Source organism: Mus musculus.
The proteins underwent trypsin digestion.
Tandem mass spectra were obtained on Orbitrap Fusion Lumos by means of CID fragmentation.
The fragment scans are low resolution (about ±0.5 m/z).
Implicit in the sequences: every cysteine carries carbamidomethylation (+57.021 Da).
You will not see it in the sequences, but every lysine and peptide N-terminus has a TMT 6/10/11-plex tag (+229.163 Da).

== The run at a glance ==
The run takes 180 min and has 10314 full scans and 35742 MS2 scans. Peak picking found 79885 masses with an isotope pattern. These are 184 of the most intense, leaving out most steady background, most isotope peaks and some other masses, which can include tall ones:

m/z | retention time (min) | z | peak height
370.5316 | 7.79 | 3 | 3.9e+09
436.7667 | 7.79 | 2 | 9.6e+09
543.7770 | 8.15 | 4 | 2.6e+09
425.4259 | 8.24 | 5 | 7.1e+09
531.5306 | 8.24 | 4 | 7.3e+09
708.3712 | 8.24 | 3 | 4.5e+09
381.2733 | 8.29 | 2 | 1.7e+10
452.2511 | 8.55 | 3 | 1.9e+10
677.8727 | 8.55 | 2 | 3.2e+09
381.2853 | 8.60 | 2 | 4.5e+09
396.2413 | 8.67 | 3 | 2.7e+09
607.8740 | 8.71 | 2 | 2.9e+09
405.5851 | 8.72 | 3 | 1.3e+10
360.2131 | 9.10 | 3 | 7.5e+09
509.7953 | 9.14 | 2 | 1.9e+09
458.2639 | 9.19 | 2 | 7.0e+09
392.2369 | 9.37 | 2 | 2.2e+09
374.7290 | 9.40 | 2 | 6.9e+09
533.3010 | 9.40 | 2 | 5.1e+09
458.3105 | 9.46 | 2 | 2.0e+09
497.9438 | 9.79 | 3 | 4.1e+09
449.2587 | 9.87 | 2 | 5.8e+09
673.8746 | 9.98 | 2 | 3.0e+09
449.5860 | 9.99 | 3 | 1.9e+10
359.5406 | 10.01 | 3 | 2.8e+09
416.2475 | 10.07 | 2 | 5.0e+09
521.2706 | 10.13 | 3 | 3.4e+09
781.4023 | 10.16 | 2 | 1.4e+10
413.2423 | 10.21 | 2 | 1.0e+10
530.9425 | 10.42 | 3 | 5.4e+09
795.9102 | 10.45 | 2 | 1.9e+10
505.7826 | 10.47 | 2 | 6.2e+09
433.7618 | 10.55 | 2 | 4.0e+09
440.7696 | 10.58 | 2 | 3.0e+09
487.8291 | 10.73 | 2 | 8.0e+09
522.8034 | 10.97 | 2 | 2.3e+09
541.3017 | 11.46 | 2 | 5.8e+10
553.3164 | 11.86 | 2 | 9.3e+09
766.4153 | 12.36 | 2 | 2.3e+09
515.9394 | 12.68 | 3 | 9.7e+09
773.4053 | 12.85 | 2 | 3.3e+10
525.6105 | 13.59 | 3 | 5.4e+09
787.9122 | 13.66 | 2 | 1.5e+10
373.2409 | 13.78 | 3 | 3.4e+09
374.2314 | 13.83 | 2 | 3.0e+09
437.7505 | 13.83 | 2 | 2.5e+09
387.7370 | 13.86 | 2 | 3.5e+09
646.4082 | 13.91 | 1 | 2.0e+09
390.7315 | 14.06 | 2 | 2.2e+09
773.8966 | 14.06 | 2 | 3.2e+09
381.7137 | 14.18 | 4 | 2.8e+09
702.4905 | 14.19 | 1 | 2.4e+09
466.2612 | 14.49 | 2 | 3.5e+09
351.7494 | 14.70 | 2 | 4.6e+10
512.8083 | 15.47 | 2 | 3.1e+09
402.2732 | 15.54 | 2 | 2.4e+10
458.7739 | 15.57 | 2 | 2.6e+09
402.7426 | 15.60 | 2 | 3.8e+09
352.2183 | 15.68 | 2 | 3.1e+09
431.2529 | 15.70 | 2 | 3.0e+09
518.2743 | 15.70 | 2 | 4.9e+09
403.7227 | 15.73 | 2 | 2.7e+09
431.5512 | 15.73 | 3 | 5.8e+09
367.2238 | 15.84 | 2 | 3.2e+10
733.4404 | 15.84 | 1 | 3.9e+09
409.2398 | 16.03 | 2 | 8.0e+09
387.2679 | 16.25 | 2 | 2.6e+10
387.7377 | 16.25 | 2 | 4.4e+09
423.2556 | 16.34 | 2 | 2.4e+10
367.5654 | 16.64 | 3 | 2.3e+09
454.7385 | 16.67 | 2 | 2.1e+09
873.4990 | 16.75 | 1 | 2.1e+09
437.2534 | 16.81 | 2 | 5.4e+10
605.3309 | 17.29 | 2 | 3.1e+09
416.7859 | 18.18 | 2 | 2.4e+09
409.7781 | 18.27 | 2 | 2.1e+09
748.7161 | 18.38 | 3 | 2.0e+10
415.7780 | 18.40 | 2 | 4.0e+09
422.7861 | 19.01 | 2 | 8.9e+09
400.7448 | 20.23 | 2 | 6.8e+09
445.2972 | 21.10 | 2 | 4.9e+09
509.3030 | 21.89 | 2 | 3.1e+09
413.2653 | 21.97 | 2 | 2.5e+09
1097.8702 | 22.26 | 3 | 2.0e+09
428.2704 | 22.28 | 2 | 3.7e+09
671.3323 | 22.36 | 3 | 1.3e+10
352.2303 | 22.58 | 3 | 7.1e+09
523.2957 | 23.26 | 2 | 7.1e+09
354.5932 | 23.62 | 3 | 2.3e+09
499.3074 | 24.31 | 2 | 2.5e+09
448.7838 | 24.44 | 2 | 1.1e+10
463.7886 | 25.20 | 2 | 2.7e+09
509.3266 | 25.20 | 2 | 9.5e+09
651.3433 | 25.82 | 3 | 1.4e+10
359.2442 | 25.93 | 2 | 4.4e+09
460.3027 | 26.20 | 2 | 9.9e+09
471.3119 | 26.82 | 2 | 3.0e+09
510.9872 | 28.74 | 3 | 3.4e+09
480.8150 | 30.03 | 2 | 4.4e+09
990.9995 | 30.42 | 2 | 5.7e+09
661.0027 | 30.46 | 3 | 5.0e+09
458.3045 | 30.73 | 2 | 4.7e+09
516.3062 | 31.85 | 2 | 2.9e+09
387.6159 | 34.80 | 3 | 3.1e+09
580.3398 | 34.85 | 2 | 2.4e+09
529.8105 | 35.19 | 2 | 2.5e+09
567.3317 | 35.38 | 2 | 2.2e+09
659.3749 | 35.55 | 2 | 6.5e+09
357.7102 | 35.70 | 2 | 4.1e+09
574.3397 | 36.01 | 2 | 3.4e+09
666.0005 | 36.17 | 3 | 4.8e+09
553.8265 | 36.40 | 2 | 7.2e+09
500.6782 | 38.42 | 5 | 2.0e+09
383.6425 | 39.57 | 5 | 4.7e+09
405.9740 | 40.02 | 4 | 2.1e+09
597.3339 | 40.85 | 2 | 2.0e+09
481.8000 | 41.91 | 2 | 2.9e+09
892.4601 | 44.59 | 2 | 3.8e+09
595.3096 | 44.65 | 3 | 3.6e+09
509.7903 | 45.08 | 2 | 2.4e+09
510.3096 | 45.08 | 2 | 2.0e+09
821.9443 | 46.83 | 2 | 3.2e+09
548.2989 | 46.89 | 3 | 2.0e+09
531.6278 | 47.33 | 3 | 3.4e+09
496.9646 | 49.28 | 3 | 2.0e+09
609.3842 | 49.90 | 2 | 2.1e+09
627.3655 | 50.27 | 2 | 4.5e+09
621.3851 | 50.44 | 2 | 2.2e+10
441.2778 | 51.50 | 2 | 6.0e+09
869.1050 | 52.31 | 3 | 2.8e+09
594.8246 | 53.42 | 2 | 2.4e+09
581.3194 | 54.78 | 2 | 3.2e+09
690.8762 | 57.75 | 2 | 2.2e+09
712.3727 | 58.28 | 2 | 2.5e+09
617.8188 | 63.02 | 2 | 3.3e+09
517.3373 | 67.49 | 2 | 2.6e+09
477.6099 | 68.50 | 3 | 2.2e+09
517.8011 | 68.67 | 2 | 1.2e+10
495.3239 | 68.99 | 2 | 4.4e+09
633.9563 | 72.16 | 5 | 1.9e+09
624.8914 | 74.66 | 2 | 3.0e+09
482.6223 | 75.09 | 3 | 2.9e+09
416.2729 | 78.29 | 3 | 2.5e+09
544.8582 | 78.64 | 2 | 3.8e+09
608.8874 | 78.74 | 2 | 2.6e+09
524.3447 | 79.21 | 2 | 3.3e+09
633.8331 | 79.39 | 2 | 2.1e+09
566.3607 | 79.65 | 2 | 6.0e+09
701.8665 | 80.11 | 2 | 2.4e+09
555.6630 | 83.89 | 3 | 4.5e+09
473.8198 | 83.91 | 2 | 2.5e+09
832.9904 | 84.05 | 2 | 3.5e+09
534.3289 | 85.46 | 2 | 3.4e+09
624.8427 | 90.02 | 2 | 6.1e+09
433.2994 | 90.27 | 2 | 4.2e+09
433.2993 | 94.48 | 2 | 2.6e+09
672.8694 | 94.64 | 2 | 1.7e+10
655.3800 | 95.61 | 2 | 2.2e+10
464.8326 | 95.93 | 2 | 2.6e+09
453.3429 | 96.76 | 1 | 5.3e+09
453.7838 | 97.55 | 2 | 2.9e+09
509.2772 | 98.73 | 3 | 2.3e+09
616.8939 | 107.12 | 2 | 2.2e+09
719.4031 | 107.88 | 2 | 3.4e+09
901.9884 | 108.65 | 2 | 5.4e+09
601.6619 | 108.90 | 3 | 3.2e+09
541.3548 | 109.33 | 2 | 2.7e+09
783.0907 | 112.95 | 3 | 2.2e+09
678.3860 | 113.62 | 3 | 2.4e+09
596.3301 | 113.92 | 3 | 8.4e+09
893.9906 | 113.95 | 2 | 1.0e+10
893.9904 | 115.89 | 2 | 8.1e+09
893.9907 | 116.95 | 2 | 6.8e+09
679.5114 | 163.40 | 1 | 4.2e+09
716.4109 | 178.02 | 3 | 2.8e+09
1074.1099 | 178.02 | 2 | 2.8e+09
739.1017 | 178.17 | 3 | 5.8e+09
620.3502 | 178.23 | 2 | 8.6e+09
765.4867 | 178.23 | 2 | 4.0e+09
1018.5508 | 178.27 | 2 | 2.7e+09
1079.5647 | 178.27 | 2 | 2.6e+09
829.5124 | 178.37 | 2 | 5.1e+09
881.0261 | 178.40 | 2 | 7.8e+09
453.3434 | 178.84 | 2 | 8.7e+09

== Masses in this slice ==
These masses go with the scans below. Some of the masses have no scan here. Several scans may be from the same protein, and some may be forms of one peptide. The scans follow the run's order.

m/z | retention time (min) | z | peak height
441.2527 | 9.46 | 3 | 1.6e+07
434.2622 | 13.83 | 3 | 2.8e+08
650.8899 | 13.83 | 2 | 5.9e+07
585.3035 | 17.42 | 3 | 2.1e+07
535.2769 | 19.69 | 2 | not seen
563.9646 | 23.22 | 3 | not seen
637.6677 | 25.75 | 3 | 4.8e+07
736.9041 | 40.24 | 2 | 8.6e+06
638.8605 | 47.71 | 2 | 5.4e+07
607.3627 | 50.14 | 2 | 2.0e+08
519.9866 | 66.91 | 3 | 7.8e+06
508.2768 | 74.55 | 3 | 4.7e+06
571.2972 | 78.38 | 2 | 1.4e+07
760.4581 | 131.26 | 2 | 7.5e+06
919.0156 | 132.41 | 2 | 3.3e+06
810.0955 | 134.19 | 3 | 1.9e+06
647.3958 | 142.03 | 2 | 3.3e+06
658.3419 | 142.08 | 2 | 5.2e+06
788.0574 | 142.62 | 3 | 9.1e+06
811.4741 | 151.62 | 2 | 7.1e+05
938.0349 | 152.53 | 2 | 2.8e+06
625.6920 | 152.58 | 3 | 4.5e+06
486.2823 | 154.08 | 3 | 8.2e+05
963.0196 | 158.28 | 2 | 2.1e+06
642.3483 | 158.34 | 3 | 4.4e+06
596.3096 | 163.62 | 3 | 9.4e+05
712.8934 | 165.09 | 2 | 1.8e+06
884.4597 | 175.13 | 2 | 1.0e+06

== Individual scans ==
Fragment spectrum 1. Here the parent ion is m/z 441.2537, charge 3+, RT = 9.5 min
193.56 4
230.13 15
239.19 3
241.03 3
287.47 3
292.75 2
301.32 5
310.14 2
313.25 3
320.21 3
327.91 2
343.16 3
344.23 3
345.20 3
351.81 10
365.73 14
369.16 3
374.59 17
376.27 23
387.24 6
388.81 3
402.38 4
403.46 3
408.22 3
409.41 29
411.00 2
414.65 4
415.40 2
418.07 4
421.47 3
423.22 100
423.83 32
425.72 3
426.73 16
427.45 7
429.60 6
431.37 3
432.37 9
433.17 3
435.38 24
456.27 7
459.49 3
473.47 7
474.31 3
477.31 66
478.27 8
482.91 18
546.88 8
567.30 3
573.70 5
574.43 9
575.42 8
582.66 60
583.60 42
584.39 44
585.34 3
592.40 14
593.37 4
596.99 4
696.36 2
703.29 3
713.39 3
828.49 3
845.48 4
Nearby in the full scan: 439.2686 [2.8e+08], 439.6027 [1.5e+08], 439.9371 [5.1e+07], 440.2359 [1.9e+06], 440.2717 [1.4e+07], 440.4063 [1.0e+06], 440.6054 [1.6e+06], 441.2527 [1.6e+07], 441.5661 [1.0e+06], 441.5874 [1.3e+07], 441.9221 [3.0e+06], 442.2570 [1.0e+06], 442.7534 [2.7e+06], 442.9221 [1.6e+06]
Ranked matches:
1. RSQEDTK: 0.99
Source protein: Snurportin-1 (Snupn, Q80W37)
Fragment matches:
365.73  b4 2+
376.27  y1
423.22  b5 2+
435.38  p-H2O 3+
473.47  b2
474.31  b2 isotope
477.31  y2
478.27  y2 isotope
574.43  y3-H2O
584.39  b3-NH3
585.34  b3-NH3 isotope
592.40  y3
593.37  y3 isotope
845.48  b5

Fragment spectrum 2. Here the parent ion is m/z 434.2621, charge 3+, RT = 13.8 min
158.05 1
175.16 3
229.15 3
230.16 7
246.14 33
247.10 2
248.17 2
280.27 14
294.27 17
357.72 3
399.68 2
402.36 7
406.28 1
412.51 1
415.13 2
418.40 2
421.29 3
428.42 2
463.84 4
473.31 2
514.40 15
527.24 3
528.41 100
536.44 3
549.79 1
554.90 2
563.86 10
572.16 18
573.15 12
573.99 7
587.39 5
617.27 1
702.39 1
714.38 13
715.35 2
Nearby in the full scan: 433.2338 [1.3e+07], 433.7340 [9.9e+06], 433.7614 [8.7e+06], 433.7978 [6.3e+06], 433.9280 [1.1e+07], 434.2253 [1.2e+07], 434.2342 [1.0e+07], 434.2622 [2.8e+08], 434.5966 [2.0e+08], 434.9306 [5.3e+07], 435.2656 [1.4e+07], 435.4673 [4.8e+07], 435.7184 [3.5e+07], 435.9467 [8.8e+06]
Ranked matches:
1. KPGGAGEAR: 0.99
Source protein: 1-acyl-sn-glycerol-3-phosphate acyltransferase alpha (Agpat1, O35083)
Fragment matches:
175.16  y1
229.15  y2-NH3
246.14  y2
294.27  b1 2+
357.72  y8 2+
428.42  p-H2O 3+
463.84  b6 2+
528.41  b7 2+
563.86  b8 2+
587.39  b1
617.27  y7
714.38  y8
715.35  y8 isotope

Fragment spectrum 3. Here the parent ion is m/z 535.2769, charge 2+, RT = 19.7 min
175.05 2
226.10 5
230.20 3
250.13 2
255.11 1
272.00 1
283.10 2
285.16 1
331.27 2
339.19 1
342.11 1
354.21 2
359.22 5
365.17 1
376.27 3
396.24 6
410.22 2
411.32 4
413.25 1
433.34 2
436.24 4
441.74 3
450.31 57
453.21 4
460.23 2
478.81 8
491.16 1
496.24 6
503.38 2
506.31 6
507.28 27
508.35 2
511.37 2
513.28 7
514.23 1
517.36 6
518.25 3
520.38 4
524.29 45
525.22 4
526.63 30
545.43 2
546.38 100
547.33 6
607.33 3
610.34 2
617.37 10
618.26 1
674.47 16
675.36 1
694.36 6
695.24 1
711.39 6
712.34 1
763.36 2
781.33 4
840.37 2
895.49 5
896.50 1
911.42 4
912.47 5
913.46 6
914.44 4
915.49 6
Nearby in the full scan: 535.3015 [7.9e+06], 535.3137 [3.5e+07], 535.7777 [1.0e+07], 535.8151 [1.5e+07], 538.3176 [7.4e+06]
Ranked matches:
1. ETFSSNR: 0.90
Source protein: Protein Z-dependent protease inhibitor (Serpina10, Q8R121)
Fragment matches:
175.05  y1
376.27  y3
460.23  b2
526.63  p-H2O 2+
607.33  b3
610.34  y5
711.39  y6
712.34  y6 isotope
781.33  b5
895.49  b6
896.50  b6 isotope

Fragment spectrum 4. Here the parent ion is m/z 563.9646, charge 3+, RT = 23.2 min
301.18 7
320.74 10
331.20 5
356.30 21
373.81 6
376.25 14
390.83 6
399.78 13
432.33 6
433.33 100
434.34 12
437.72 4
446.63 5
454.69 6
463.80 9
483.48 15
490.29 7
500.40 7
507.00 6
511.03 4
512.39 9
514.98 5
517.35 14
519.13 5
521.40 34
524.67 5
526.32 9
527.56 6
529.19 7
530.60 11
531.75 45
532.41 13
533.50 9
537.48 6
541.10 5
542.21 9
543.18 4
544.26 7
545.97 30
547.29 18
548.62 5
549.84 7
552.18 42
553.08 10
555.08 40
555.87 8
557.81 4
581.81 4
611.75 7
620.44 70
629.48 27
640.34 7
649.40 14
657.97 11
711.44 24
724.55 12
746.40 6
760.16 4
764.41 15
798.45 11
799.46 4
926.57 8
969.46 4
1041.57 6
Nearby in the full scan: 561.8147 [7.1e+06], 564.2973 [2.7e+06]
Ranked matches:
1. APQNASQDSEGK: 0.99
Source protein: Syntaxin-18 (Stx18, Q8VDS8)
Fragment matches:
301.18  b1
320.74  b4 2+
356.30  b5 2+
376.25  y1
399.78  b6 2+
433.33  y2
434.34  y2 isotope
463.80  b7 2+
490.29  y7 2+
512.39  b8-H2O 2+
521.40  b8 2+
526.32  b3
620.44  b10-H2O 2+
629.48  b10 2+
640.34  b4
649.40  y4
657.97  b11 2+
711.44  b5
746.40  y5-H2O
764.41  y5
798.45  b6
799.46  b6 isotope
926.57  b7
1041.57  b8

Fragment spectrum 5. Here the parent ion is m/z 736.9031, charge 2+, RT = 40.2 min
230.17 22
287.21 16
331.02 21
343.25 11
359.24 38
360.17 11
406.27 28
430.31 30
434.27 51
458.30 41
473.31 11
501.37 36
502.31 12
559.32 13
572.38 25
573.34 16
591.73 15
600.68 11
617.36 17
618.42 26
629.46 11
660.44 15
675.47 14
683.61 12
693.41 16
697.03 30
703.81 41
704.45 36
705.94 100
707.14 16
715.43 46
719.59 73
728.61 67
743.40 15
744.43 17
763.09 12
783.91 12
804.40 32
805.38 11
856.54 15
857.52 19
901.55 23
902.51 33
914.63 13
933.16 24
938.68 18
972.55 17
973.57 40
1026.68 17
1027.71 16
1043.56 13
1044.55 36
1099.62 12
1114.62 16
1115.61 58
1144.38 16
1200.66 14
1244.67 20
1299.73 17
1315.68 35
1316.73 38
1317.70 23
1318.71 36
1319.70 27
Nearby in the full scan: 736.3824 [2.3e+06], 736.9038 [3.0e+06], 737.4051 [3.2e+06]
Ranked matches:
1. EAAAGNIGGQTVR: 0.99
Source protein: Multifunctional protein CAD (Cad, B2RQC6)
Fragment matches:
359.24  b1
360.17  b1 isotope
430.31  b2
473.31  a3
501.37  b3
502.31  b3 isotope
572.38  b4
617.36  y6
629.46  b5
743.40  b6
856.54  b7
901.55  y9
972.55  y10
1043.56  y11
1114.62  y12

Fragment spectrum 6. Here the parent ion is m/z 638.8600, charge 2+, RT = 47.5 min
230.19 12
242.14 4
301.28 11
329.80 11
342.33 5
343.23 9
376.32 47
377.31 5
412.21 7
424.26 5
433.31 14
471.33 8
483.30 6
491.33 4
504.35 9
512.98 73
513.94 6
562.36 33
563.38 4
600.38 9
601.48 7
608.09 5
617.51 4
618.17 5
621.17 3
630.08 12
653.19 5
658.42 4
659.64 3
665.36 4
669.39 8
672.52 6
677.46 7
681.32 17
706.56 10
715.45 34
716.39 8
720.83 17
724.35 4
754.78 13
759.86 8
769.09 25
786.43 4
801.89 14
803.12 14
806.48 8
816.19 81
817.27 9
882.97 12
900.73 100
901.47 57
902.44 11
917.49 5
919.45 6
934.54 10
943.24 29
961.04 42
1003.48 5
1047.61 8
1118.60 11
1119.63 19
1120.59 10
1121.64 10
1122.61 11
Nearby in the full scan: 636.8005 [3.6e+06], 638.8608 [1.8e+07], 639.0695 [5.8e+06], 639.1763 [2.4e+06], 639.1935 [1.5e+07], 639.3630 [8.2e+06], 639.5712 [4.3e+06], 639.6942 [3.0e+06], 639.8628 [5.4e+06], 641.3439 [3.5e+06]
Ranked matches:
1. LQEDADK: 0.99
Source protein: Guanine nucleotide-binding protein G(t) subunit alpha-2 (Gnat2, P50149)
Fragment matches:
343.23  b1
376.32  y1
377.31  y1 isotope
471.33  b2
491.33  y2
562.36  y3
563.38  y3 isotope
600.38  b3
630.08  p-H2O 2+
677.46  y4
715.45  b4
716.39  b4 isotope
786.43  b5
806.48  y5
901.47  b6
902.44  b6 isotope
917.49  y6-NH3
934.54  y6

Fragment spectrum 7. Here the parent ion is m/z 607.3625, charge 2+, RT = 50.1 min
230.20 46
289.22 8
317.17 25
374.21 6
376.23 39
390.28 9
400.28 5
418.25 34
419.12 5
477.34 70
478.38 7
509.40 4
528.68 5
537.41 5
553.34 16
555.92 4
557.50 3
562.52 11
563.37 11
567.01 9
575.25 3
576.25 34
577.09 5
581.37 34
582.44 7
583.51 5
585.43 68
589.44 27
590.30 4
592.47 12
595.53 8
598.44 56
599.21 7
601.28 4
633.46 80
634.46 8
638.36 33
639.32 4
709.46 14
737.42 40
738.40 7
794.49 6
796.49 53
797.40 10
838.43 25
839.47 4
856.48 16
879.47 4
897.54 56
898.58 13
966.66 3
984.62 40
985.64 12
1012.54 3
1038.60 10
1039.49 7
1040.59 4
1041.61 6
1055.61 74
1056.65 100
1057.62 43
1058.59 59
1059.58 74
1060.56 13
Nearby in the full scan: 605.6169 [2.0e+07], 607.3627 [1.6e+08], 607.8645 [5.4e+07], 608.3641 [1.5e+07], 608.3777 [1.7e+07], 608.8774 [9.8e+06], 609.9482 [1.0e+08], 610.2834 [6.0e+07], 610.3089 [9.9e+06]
Ranked matches:
1. STYGVTK: 0.99
Source protein: Heterogeneous nuclear ribonucleoprotein U-like protein 2 (Hnrnpul2, Q00PI9)
Fragment matches:
289.22  a1
317.17  b1
376.23  y1
390.28  a2
400.28  b2-H2O
418.25  b2
419.12  b2 isotope
477.34  y2
478.38  y2 isotope
553.34  a3
563.37  b3-H2O
576.25  y3
577.09  y3 isotope
581.37  b3
582.44  b3 isotope
598.44  p-H2O 2+
633.46  y4
634.46  y4 isotope
638.36  b4
639.32  b4 isotope
709.46  a5
737.42  b5
738.40  b5 isotope
796.49  y5
797.40  y5 isotope
838.43  b6
839.47  b6 isotope
879.47  y6-H2O
897.54  y6
898.58  y6 isotope

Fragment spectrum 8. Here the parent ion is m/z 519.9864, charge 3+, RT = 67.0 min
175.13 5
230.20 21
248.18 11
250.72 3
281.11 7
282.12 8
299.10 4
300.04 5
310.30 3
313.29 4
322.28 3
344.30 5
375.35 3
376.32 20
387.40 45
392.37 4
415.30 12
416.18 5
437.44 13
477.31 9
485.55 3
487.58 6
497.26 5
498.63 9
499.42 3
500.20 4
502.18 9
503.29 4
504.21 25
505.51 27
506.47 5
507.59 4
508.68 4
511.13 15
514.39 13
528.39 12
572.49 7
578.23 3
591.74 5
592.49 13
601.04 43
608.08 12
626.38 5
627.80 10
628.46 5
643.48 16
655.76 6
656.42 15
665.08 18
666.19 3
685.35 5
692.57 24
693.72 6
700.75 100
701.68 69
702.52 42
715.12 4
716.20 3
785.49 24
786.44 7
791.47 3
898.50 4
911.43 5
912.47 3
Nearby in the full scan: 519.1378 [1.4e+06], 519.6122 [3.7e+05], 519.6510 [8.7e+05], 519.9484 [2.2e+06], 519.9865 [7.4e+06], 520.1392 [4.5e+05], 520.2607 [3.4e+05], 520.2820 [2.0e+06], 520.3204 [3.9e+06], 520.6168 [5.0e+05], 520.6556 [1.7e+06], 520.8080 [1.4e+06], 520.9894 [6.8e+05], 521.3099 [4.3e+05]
Ranked matches:
1. NAIQEIQRK: 0.99
Source protein: Cullin-3 (Cul3, Q9JLV5)
Fragment matches:
344.30  b1
376.32  y1
387.40  y4 2+
415.30  b2
528.39  b3
572.49  y7 2+
608.08  y8 2+
643.48  y3-NH3
656.42  b4
785.49  b5
786.44  b5 isotope
898.50  b6

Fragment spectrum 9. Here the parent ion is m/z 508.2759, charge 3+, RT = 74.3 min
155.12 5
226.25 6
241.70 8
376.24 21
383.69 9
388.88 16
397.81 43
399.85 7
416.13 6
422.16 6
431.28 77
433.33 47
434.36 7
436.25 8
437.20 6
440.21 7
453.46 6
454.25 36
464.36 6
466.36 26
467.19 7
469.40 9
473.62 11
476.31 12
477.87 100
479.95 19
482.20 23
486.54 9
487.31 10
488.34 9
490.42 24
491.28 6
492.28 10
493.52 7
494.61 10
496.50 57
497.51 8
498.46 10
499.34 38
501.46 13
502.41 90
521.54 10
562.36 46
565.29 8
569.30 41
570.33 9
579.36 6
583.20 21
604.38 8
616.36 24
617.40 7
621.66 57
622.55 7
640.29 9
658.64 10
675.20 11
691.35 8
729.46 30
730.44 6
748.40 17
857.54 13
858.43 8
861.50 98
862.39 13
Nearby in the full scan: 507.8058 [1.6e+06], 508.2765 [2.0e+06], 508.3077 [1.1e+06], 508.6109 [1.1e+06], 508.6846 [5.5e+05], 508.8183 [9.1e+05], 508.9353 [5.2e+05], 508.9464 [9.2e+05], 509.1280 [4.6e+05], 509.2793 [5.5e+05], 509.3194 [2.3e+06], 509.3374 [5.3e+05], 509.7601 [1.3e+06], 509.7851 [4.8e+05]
Ranked matches:
1. DHSPQLDVNLR: 0.98
Source protein: Actin filament-associated protein 1-like 2 (Afap1l2, Q5DTU0)
Fragment matches:
241.70  b2 2+
388.88  b5-H2O 2+
397.81  b5 2+
454.25  a2 or b6 2+
464.36  b2-H2O
477.87  y8 2+
482.20  b2
501.46  y4
502.41  p-H2O 3+
521.54  y9 2+
569.30  b3
570.33  b3 isotope
616.36  y5
617.40  y5 isotope
675.20  b10 2+
729.46  y6
730.44  y6 isotope
857.54  y7
858.43  y7 isotope

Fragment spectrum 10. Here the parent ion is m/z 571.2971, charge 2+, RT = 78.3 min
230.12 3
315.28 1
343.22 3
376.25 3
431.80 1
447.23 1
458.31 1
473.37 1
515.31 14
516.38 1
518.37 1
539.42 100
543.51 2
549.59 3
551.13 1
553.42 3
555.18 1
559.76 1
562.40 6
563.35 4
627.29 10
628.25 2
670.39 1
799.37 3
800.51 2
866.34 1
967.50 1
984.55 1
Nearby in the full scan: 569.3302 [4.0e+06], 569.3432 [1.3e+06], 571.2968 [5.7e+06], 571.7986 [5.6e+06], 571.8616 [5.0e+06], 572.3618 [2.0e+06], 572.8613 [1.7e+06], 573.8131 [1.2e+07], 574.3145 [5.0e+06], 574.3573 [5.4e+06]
Ranked matches:
1. IGDFGM(+15.99)TR: 0.99
Source protein: Insulin receptor-related protein (Insrr, Q9WTL4) (or a close relative)
Fragment matches:
315.28  a1
343.22  b1
515.31  b3
516.38  b3 isotope
562.40  p-H2O 2+
627.29  y5
628.25  y5 isotope
799.37  y7
967.50  b7

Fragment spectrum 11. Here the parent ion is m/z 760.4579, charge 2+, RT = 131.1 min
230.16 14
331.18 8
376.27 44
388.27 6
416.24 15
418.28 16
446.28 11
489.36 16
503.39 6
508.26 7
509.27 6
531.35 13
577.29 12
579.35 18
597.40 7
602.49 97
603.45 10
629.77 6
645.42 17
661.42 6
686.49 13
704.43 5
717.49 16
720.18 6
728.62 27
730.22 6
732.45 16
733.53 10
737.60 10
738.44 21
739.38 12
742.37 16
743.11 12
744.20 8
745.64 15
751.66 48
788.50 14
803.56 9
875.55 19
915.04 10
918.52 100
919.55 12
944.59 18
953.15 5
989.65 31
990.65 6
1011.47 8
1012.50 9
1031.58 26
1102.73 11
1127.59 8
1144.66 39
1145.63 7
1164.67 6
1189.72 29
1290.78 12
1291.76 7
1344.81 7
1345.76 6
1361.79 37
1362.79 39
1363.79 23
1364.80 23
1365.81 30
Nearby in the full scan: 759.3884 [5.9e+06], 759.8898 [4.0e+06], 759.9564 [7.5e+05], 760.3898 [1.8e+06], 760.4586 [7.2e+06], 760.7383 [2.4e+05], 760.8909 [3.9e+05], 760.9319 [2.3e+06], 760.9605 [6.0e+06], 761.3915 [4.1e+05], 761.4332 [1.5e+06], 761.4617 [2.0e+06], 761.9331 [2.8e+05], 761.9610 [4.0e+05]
Ranked matches:
1. TSLNSADLLK: 0.99
Source protein: Myosin-4 (Myh4, Q5SX39)
Fragment matches:
331.18  b1
376.27  y1
418.28  b2
489.36  y2
503.39  a3
531.35  b3
602.49  y3
603.45  y3 isotope
645.42  b4
704.43  a5
717.49  y4
732.45  b5
733.53  b5 isotope
751.66  p-H2O 2+
788.50  y5
803.56  b6
875.55  y6
918.52  b7
919.55  b7 isotope
989.65  y7
990.65  y7 isotope
1031.58  b8
1102.73  y8
1127.59  b9-NH3
1144.66  b9
1145.63  b9 isotope
1189.72  y9

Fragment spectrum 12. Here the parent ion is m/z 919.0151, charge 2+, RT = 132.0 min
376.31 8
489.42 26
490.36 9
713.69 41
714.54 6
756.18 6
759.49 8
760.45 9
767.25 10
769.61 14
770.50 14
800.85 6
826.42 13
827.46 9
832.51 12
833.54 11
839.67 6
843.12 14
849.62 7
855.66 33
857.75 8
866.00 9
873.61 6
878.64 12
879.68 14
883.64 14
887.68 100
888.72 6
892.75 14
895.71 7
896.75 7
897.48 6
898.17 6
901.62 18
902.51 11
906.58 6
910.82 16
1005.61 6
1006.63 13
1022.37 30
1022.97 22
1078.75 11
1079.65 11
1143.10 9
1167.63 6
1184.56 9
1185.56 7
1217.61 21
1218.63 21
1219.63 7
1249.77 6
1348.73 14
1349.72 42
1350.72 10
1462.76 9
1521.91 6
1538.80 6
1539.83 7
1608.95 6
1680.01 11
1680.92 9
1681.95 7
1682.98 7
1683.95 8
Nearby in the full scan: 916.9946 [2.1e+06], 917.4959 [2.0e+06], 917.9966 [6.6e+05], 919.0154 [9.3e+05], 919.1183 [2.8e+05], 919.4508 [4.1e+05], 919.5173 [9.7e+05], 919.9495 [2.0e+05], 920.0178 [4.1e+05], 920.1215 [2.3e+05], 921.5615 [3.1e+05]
Ranked matches:
1. STGNGLFVNNDLK: 0.70
Source protein: Alpha-1-antitrypsin 1-2 (Serpina1b, P22599) (or a close relative), if the peptide is right
Fragment matches:
376.31  y1
489.42  y2
490.36  y2 isotope
759.49  b6
832.51  y5
906.58  b7
1005.61  b8
1078.75  y7
1348.73  b11

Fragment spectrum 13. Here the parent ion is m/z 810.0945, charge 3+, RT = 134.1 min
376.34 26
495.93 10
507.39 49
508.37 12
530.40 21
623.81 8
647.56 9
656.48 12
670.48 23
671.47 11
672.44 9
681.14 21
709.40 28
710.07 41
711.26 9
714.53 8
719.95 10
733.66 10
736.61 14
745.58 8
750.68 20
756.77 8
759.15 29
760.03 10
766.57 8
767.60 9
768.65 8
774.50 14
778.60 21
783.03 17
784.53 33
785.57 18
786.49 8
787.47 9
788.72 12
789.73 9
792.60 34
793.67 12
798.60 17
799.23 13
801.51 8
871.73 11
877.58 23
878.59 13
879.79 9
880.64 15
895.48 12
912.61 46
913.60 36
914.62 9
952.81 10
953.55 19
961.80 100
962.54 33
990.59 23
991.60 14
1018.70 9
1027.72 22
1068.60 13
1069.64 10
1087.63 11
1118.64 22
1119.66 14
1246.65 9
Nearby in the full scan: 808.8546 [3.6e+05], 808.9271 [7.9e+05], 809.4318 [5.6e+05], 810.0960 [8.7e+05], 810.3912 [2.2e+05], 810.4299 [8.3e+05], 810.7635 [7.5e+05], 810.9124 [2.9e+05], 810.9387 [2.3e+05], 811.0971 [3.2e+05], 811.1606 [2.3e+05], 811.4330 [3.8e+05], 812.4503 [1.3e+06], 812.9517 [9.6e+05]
Ranked matches:
1. TQAPSYLQQNGVQNYMK: 0.99
Source protein: Cullin-5 (Cul5, Q9D5V5)
Fragment matches:
376.34  y1
507.39  y2
508.37  y2 isotope
530.40  b3
670.48  y3
671.47  y3 isotope
681.14  b10 2+
709.40  b11 2+
714.53  b5
719.95  y10 2+
759.15  b12 2+
784.53  y4
785.57  y4 isotope
877.58  b6
878.59  b6 isotope
912.61  y5
961.80  b15 2+
990.59  b7
991.60  b7 isotope
1068.60  y7
1069.64  y7 isotope
1118.64  b8
1119.66  b8 isotope
1246.65  b9

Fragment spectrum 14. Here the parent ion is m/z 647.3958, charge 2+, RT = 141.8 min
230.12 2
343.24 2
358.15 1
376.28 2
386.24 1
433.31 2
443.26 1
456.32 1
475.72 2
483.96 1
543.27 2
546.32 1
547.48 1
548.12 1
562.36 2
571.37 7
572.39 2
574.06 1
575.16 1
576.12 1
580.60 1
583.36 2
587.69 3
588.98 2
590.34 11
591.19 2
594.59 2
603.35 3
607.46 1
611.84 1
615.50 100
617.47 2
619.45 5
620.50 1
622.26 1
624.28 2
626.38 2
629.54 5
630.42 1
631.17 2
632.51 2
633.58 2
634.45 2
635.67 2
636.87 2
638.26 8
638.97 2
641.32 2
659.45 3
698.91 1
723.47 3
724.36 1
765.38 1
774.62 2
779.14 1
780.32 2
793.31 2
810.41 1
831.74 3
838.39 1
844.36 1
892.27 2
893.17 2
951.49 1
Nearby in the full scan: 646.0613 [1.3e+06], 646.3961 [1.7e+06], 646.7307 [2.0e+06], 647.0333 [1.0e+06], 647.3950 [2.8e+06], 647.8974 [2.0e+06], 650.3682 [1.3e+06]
Ranked matches:
1. LLDM(+15.99)LSK: 0.85
2. LLDSLM(+15.99)K: 0.05
Source protein: Rabankyrin-5 (Ankfy1, Q810B6)
Fragment matches (top candidate):
571.37  b3
572.39  b3 isotope
723.47  y4
724.36  y4 isotope
831.74  b5

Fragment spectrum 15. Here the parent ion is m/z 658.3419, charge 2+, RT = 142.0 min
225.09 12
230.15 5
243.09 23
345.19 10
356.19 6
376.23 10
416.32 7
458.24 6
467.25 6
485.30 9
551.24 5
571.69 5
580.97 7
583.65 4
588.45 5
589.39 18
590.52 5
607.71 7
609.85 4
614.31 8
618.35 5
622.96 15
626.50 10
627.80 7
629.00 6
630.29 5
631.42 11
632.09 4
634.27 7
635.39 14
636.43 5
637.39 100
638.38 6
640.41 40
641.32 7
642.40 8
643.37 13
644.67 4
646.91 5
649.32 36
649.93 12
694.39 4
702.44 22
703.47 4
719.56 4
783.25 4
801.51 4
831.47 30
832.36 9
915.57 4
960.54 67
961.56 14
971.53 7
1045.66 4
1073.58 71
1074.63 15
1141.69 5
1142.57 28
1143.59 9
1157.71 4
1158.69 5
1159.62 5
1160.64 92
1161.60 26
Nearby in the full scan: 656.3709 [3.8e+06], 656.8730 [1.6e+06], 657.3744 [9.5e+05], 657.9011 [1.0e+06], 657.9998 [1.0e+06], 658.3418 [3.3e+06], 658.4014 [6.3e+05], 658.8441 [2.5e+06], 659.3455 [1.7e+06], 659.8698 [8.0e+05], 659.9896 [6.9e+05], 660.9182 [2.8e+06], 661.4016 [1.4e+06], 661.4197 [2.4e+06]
Ranked matches:
1. DIMIEELSH: 0.99
Source protein: Myozenin-2 (Myoz2, Q9JJW5)
Fragment matches:
225.09  y2-H2O
243.09  y2
345.19  b1
356.19  y3
458.24  b2
467.25  y4-H2O
485.30  y4
589.39  b3
590.52  b3 isotope
614.31  y5
649.32  p-H2O 2+
702.44  b4
703.47  b4 isotope
831.47  b5
832.36  b5 isotope
960.54  b6
961.56  b6 isotope
971.53  y8
1045.66  a7
1073.58  b7
1074.63  b7 isotope
1142.57  b8-H2O
1143.59  b8-H2O isotope
1160.64  b8
1161.60  b8 isotope

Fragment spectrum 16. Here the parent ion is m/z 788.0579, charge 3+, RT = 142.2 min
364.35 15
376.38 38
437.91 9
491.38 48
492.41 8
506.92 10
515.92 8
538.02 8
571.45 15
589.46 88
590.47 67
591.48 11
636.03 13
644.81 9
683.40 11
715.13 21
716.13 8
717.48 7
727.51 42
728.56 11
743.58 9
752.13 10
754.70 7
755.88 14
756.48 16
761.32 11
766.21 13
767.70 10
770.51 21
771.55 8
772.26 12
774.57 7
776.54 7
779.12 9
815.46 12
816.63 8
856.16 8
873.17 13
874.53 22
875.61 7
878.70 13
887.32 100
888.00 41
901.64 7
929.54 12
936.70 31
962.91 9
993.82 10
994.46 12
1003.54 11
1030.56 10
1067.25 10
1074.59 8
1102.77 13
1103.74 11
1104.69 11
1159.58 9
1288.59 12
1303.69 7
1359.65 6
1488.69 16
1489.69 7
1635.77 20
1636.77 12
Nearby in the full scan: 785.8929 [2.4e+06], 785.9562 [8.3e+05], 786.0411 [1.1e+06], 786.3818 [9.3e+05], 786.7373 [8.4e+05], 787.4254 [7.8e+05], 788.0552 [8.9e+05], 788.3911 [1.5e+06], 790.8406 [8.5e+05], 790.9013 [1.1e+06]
Ranked matches:
1. PFDPENTEEAEFHVDK: 0.99
Source protein: Alpha-1-antitrypsin 1-2 (Serpina1b, P22599)
Fragment matches:
364.35  y4 2+
376.38  y1
437.91  y5 2+
491.38  y2
492.41  y2 isotope
515.92  b7 2+
538.02  y7 2+
571.45  b8-H2O 2+ or b3-H2O
589.46  b3
590.47  y3
591.48  y3 isotope
636.03  b9-H2O 2+
644.81  b9 2+
717.48  y10 2+
727.51  y4
728.56  y4 isotope
774.57  y11 2+
815.46  b5
816.63  b5 isotope
874.53  y5
875.61  y5 isotope
887.32  b13 2+ or y13 2+
901.64  a6
929.54  b6
936.70  b14 2+
993.82  b15 2+
1003.54  y6
1030.56  b7
1074.59  y7
1159.58  b8
1288.59  b9
1359.65  b10
1488.69  b11
1489.69  b11 isotope
1635.77  b12
1636.77  b12 isotope

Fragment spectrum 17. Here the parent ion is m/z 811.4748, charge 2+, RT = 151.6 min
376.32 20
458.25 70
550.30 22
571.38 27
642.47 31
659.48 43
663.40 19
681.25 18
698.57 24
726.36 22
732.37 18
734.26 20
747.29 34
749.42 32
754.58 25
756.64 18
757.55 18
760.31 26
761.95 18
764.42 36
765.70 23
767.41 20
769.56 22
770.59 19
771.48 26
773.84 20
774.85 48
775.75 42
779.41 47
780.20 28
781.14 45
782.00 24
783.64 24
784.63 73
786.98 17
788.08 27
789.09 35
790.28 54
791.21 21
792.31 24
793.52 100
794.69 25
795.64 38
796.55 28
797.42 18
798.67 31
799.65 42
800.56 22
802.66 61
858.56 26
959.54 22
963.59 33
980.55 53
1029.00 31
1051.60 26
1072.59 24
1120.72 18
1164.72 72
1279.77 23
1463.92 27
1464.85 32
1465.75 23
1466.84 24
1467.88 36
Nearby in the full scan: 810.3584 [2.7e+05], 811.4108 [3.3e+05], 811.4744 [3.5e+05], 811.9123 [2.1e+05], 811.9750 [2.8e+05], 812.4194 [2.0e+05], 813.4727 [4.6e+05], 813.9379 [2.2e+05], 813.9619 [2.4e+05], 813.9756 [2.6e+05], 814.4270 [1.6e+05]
Ranked matches:
1. LDLASETLSSK: 0.99
Source protein: Centrosome-associated protein 350 (Cep350, E9Q309)
Fragment matches:
376.32  y1
458.25  b2
550.30  y3
571.38  b3
642.47  b4
663.40  y4
764.42  y5
802.66  p-H2O 2+
858.56  b6
959.54  b7
980.55  y7
1051.60  y8
1072.59  b8
1164.72  y9
1279.77  y10

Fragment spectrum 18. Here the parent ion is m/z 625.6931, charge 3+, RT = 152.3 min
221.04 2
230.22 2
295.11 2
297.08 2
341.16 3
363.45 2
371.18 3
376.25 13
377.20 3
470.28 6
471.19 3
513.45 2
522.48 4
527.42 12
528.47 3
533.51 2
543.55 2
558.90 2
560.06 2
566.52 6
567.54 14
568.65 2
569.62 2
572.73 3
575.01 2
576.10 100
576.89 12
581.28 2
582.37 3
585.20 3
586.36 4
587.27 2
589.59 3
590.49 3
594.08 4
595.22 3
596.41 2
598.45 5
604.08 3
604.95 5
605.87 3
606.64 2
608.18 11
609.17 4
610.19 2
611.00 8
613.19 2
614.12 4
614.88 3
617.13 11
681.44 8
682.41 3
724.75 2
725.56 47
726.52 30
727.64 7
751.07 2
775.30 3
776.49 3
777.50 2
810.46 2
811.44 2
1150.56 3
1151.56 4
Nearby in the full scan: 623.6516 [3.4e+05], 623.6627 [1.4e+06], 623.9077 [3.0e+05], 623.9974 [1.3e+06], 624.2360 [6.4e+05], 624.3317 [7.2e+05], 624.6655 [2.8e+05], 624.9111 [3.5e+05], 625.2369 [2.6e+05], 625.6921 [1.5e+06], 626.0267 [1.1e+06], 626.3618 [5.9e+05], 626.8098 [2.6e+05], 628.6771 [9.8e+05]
Ranked matches:
1. VVVVVPNEEDW(+3.99)K: 0.90
Source protein: Heterogeneous nuclear ribonucleoprotein U-like protein 2 (Hnrnpul2, Q00PI9)
Fragment matches:
376.25  y1
377.20  y1 isotope
470.28  y5 2+
527.42  b3 or y6 2+
533.51  b8 2+
566.52  y2
567.54  y7-NH3 2+
576.10  y7 2+
617.13  y8-NH3 2+
681.44  y3
682.41  y3 isotope
725.56  b5
810.46  y4
1150.56  y7

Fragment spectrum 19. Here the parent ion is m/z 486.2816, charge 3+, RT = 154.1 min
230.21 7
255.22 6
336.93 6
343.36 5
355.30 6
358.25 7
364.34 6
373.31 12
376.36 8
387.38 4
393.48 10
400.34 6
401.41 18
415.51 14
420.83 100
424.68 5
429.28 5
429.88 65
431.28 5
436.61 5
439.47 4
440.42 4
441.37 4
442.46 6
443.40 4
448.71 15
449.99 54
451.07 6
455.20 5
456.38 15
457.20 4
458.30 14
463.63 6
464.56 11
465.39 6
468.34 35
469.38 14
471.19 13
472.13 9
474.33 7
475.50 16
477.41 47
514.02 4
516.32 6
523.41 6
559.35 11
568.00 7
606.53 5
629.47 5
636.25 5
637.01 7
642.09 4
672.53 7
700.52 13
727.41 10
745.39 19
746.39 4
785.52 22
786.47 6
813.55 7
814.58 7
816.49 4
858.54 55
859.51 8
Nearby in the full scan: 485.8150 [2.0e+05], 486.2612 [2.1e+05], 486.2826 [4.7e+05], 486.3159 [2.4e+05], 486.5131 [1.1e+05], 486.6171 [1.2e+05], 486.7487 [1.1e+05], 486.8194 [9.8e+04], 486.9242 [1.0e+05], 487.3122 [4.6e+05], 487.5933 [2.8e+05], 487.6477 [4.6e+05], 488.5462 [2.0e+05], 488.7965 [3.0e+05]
Ranked matches:
1. ISELLQGSAGPR: 0.85
Source protein: Kinesin-like protein KIF26B (Kif26b, Q7TNC6)
Fragment matches:
343.36  b1
393.48  y8 2+
400.34  y4
449.99  y9 2+
559.35  b3
785.52  b5 or y8

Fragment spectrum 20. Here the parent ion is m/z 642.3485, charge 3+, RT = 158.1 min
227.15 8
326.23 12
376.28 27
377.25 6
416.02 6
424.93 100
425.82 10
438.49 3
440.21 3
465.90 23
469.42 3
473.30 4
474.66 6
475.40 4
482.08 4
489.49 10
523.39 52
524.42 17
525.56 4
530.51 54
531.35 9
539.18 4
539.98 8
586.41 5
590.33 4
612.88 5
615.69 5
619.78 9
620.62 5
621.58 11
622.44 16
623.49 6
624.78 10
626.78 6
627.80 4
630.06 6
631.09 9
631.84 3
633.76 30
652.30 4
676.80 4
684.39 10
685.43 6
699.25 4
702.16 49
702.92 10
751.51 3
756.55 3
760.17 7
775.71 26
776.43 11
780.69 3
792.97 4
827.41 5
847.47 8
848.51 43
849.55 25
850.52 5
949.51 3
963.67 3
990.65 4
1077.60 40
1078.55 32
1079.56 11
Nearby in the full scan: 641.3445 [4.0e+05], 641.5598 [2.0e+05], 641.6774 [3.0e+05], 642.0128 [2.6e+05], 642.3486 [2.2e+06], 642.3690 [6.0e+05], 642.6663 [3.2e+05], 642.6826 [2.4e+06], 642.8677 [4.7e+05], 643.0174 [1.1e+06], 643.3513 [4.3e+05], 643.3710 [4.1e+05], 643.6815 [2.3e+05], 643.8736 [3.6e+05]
Ranked matches:
1. DPEIYTEPEVFK: 0.99
Source protein: Prostacyclin synthase (Ptgis, O35074)
Fragment matches:
376.28  y1
377.25  y1 isotope
424.93  y5 2+
465.90  b6-H2O 2+
489.49  y6 2+
523.39  y2
524.42  y2 isotope
530.51  b7-H2O 2+
621.58  y8 2+
622.44  y3
623.49  y3 isotope
652.30  b9 2+
684.39  b4
685.43  b4 isotope
702.16  b10 2+
751.51  y4
775.71  b11 2+
847.47  b5
848.51  y5
849.55  y5 isotope
1077.60  b7

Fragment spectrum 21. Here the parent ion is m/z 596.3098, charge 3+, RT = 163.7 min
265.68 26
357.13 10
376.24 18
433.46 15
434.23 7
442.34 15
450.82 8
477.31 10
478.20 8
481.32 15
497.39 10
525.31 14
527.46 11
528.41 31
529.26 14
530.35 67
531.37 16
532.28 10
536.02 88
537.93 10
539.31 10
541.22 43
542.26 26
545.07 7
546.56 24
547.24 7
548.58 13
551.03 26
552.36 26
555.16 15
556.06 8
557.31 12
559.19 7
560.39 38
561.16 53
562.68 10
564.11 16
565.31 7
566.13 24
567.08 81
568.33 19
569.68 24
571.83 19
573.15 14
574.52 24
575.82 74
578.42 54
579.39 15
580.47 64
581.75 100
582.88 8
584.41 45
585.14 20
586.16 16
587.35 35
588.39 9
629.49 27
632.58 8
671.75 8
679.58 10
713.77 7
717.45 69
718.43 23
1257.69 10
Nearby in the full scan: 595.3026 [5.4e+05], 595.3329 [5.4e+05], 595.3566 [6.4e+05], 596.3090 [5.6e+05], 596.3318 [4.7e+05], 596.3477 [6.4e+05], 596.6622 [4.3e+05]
Ranked matches: no peptide assigned

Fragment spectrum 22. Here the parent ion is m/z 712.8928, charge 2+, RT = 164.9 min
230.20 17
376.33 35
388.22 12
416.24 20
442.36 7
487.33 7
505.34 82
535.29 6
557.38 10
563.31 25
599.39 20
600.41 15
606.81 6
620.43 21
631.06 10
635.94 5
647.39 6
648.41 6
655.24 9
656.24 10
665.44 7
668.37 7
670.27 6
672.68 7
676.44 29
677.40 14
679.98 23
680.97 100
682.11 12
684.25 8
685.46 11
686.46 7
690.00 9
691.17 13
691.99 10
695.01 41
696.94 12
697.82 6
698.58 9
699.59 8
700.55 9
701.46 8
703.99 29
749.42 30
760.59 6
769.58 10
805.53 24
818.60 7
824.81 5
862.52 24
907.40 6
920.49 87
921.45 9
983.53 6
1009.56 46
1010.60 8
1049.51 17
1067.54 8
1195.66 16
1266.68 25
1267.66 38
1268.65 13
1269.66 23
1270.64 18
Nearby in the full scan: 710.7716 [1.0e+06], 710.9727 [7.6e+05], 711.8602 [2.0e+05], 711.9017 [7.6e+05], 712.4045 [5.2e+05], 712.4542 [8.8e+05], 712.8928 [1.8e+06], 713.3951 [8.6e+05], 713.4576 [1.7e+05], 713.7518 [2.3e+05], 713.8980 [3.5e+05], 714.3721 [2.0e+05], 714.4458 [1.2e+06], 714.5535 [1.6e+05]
Ranked matches:
1. WFLEDEK: 0.99
Source protein: Transcobalamin-2 (Tcn2, O88968)
Fragment matches:
376.33  y1
388.22  a1
416.24  b1
487.33  y2-H2O
505.34  y2
535.29  a2
563.31  b2
620.43  y3
648.41  a3
676.44  b3
677.40  b3 isotope
703.99  p-H2O 2+
749.42  y4
805.53  b4
862.52  y5
920.49  b5
921.45  b5 isotope
1009.56  y6
1010.60  y6 isotope
1049.51  b6

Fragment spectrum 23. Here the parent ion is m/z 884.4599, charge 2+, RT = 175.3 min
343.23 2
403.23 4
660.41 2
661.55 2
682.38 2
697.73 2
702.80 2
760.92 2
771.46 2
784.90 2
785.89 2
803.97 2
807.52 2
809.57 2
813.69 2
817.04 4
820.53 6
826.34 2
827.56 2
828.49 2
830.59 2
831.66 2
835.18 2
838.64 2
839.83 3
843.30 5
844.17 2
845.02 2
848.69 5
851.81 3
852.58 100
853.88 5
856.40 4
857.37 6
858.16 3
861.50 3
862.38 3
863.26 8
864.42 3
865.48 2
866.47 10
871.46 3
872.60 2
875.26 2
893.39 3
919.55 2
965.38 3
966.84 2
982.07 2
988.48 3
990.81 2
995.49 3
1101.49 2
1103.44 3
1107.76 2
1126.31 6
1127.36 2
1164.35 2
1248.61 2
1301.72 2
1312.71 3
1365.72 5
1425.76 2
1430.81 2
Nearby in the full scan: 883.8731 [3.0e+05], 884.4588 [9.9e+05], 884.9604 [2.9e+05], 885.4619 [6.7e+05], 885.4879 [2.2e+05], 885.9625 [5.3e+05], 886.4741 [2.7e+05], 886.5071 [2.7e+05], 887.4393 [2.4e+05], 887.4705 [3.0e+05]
Ranked matches:
1. LIGEM(+15.99)NSLFDEVR: 0.90
Source protein: Syntaxin-18 (Stx18, Q8VDS8)
Fragment matches:
343.23  b1
403.23  y3
771.46  b5-H2O
1312.71  y11
1365.72  b10
1425.76  y12

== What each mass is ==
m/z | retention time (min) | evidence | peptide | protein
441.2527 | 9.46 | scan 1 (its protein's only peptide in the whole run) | RSQEDTK | Snupn (rests on one peptide)
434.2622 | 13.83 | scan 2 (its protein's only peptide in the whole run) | KPGGAGEAR | Agpat1 (rests on one peptide)
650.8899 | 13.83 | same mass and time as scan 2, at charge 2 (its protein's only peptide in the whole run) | KPGGAGEAR | Agpat1 (rests on one peptide)
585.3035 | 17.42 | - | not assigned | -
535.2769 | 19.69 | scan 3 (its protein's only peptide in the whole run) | ETFSSNR | Serpina10 (rests on one peptide)
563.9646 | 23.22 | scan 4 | APQNASQDSEGK | Stx18
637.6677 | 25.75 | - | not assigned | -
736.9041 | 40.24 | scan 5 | EAAAGNIGGQTVR | Cad
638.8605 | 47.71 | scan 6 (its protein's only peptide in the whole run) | LQEDADK | Gnat2 (rests on one peptide)
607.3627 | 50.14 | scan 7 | STYGVTK | Hnrnpul2
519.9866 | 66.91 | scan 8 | NAIQEIQRK | Cul3
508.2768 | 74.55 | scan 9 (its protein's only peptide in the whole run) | DHSPQLDVNLR | Afap1l2 (rests on one peptide)
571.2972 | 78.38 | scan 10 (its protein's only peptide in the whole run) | IGDFGM(+15.99)TR | Insrr (or a close relative) (rests on one peptide)
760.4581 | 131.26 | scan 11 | TSLNSADLLK | Myh4
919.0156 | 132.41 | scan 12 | STGNGLFVNNDLK (uncertain) | Serpina1b (or a close relative), if the peptide is right
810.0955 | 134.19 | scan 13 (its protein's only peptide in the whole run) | TQAPSYLQQNGVQNYMK | Cul5 (rests on one peptide)
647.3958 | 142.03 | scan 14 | LLDM(+15.99)LSK | Ankfy1
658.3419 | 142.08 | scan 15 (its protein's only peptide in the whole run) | DIMIEELSH | Myoz2 (rests on one peptide)
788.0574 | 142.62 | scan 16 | PFDPENTEEAEFHVDK | Serpina1b
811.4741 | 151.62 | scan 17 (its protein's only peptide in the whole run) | LDLASETLSSK | Cep350 (rests on one peptide)
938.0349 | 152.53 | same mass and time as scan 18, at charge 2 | VVVVVPNEEDW(+3.99)K | Hnrnpul2
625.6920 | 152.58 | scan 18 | VVVVVPNEEDW(+3.99)K | Hnrnpul2
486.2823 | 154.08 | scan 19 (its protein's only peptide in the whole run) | ISELLQGSAGPR | Kif26b (rests on one peptide)
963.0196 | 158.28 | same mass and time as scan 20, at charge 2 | DPEIYTEPEVFK | Ptgis
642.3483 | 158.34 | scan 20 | DPEIYTEPEVFK | Ptgis
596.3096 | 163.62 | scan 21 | not assigned | -
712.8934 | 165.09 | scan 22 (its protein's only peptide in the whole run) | WFLEDEK | Tcn2 (rests on one peptide)
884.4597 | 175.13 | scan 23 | LIGEM(+15.99)NSLFDEVR | Stx18

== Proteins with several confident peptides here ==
- Scans 4 and 23: 2 peptides of Syntaxin-18 (Stx18, Q8VDS8). These scans cover residues 185-196 and 241-253 of its 334 residues.
- Scans 7 and 18: 2 peptides of Heterogeneous nuclear ribonucleoprotein U-like protein 2 (Hnrnpul2, Q00PI9). These scans cover residues 281-287 and 557-568 of its 745 residues.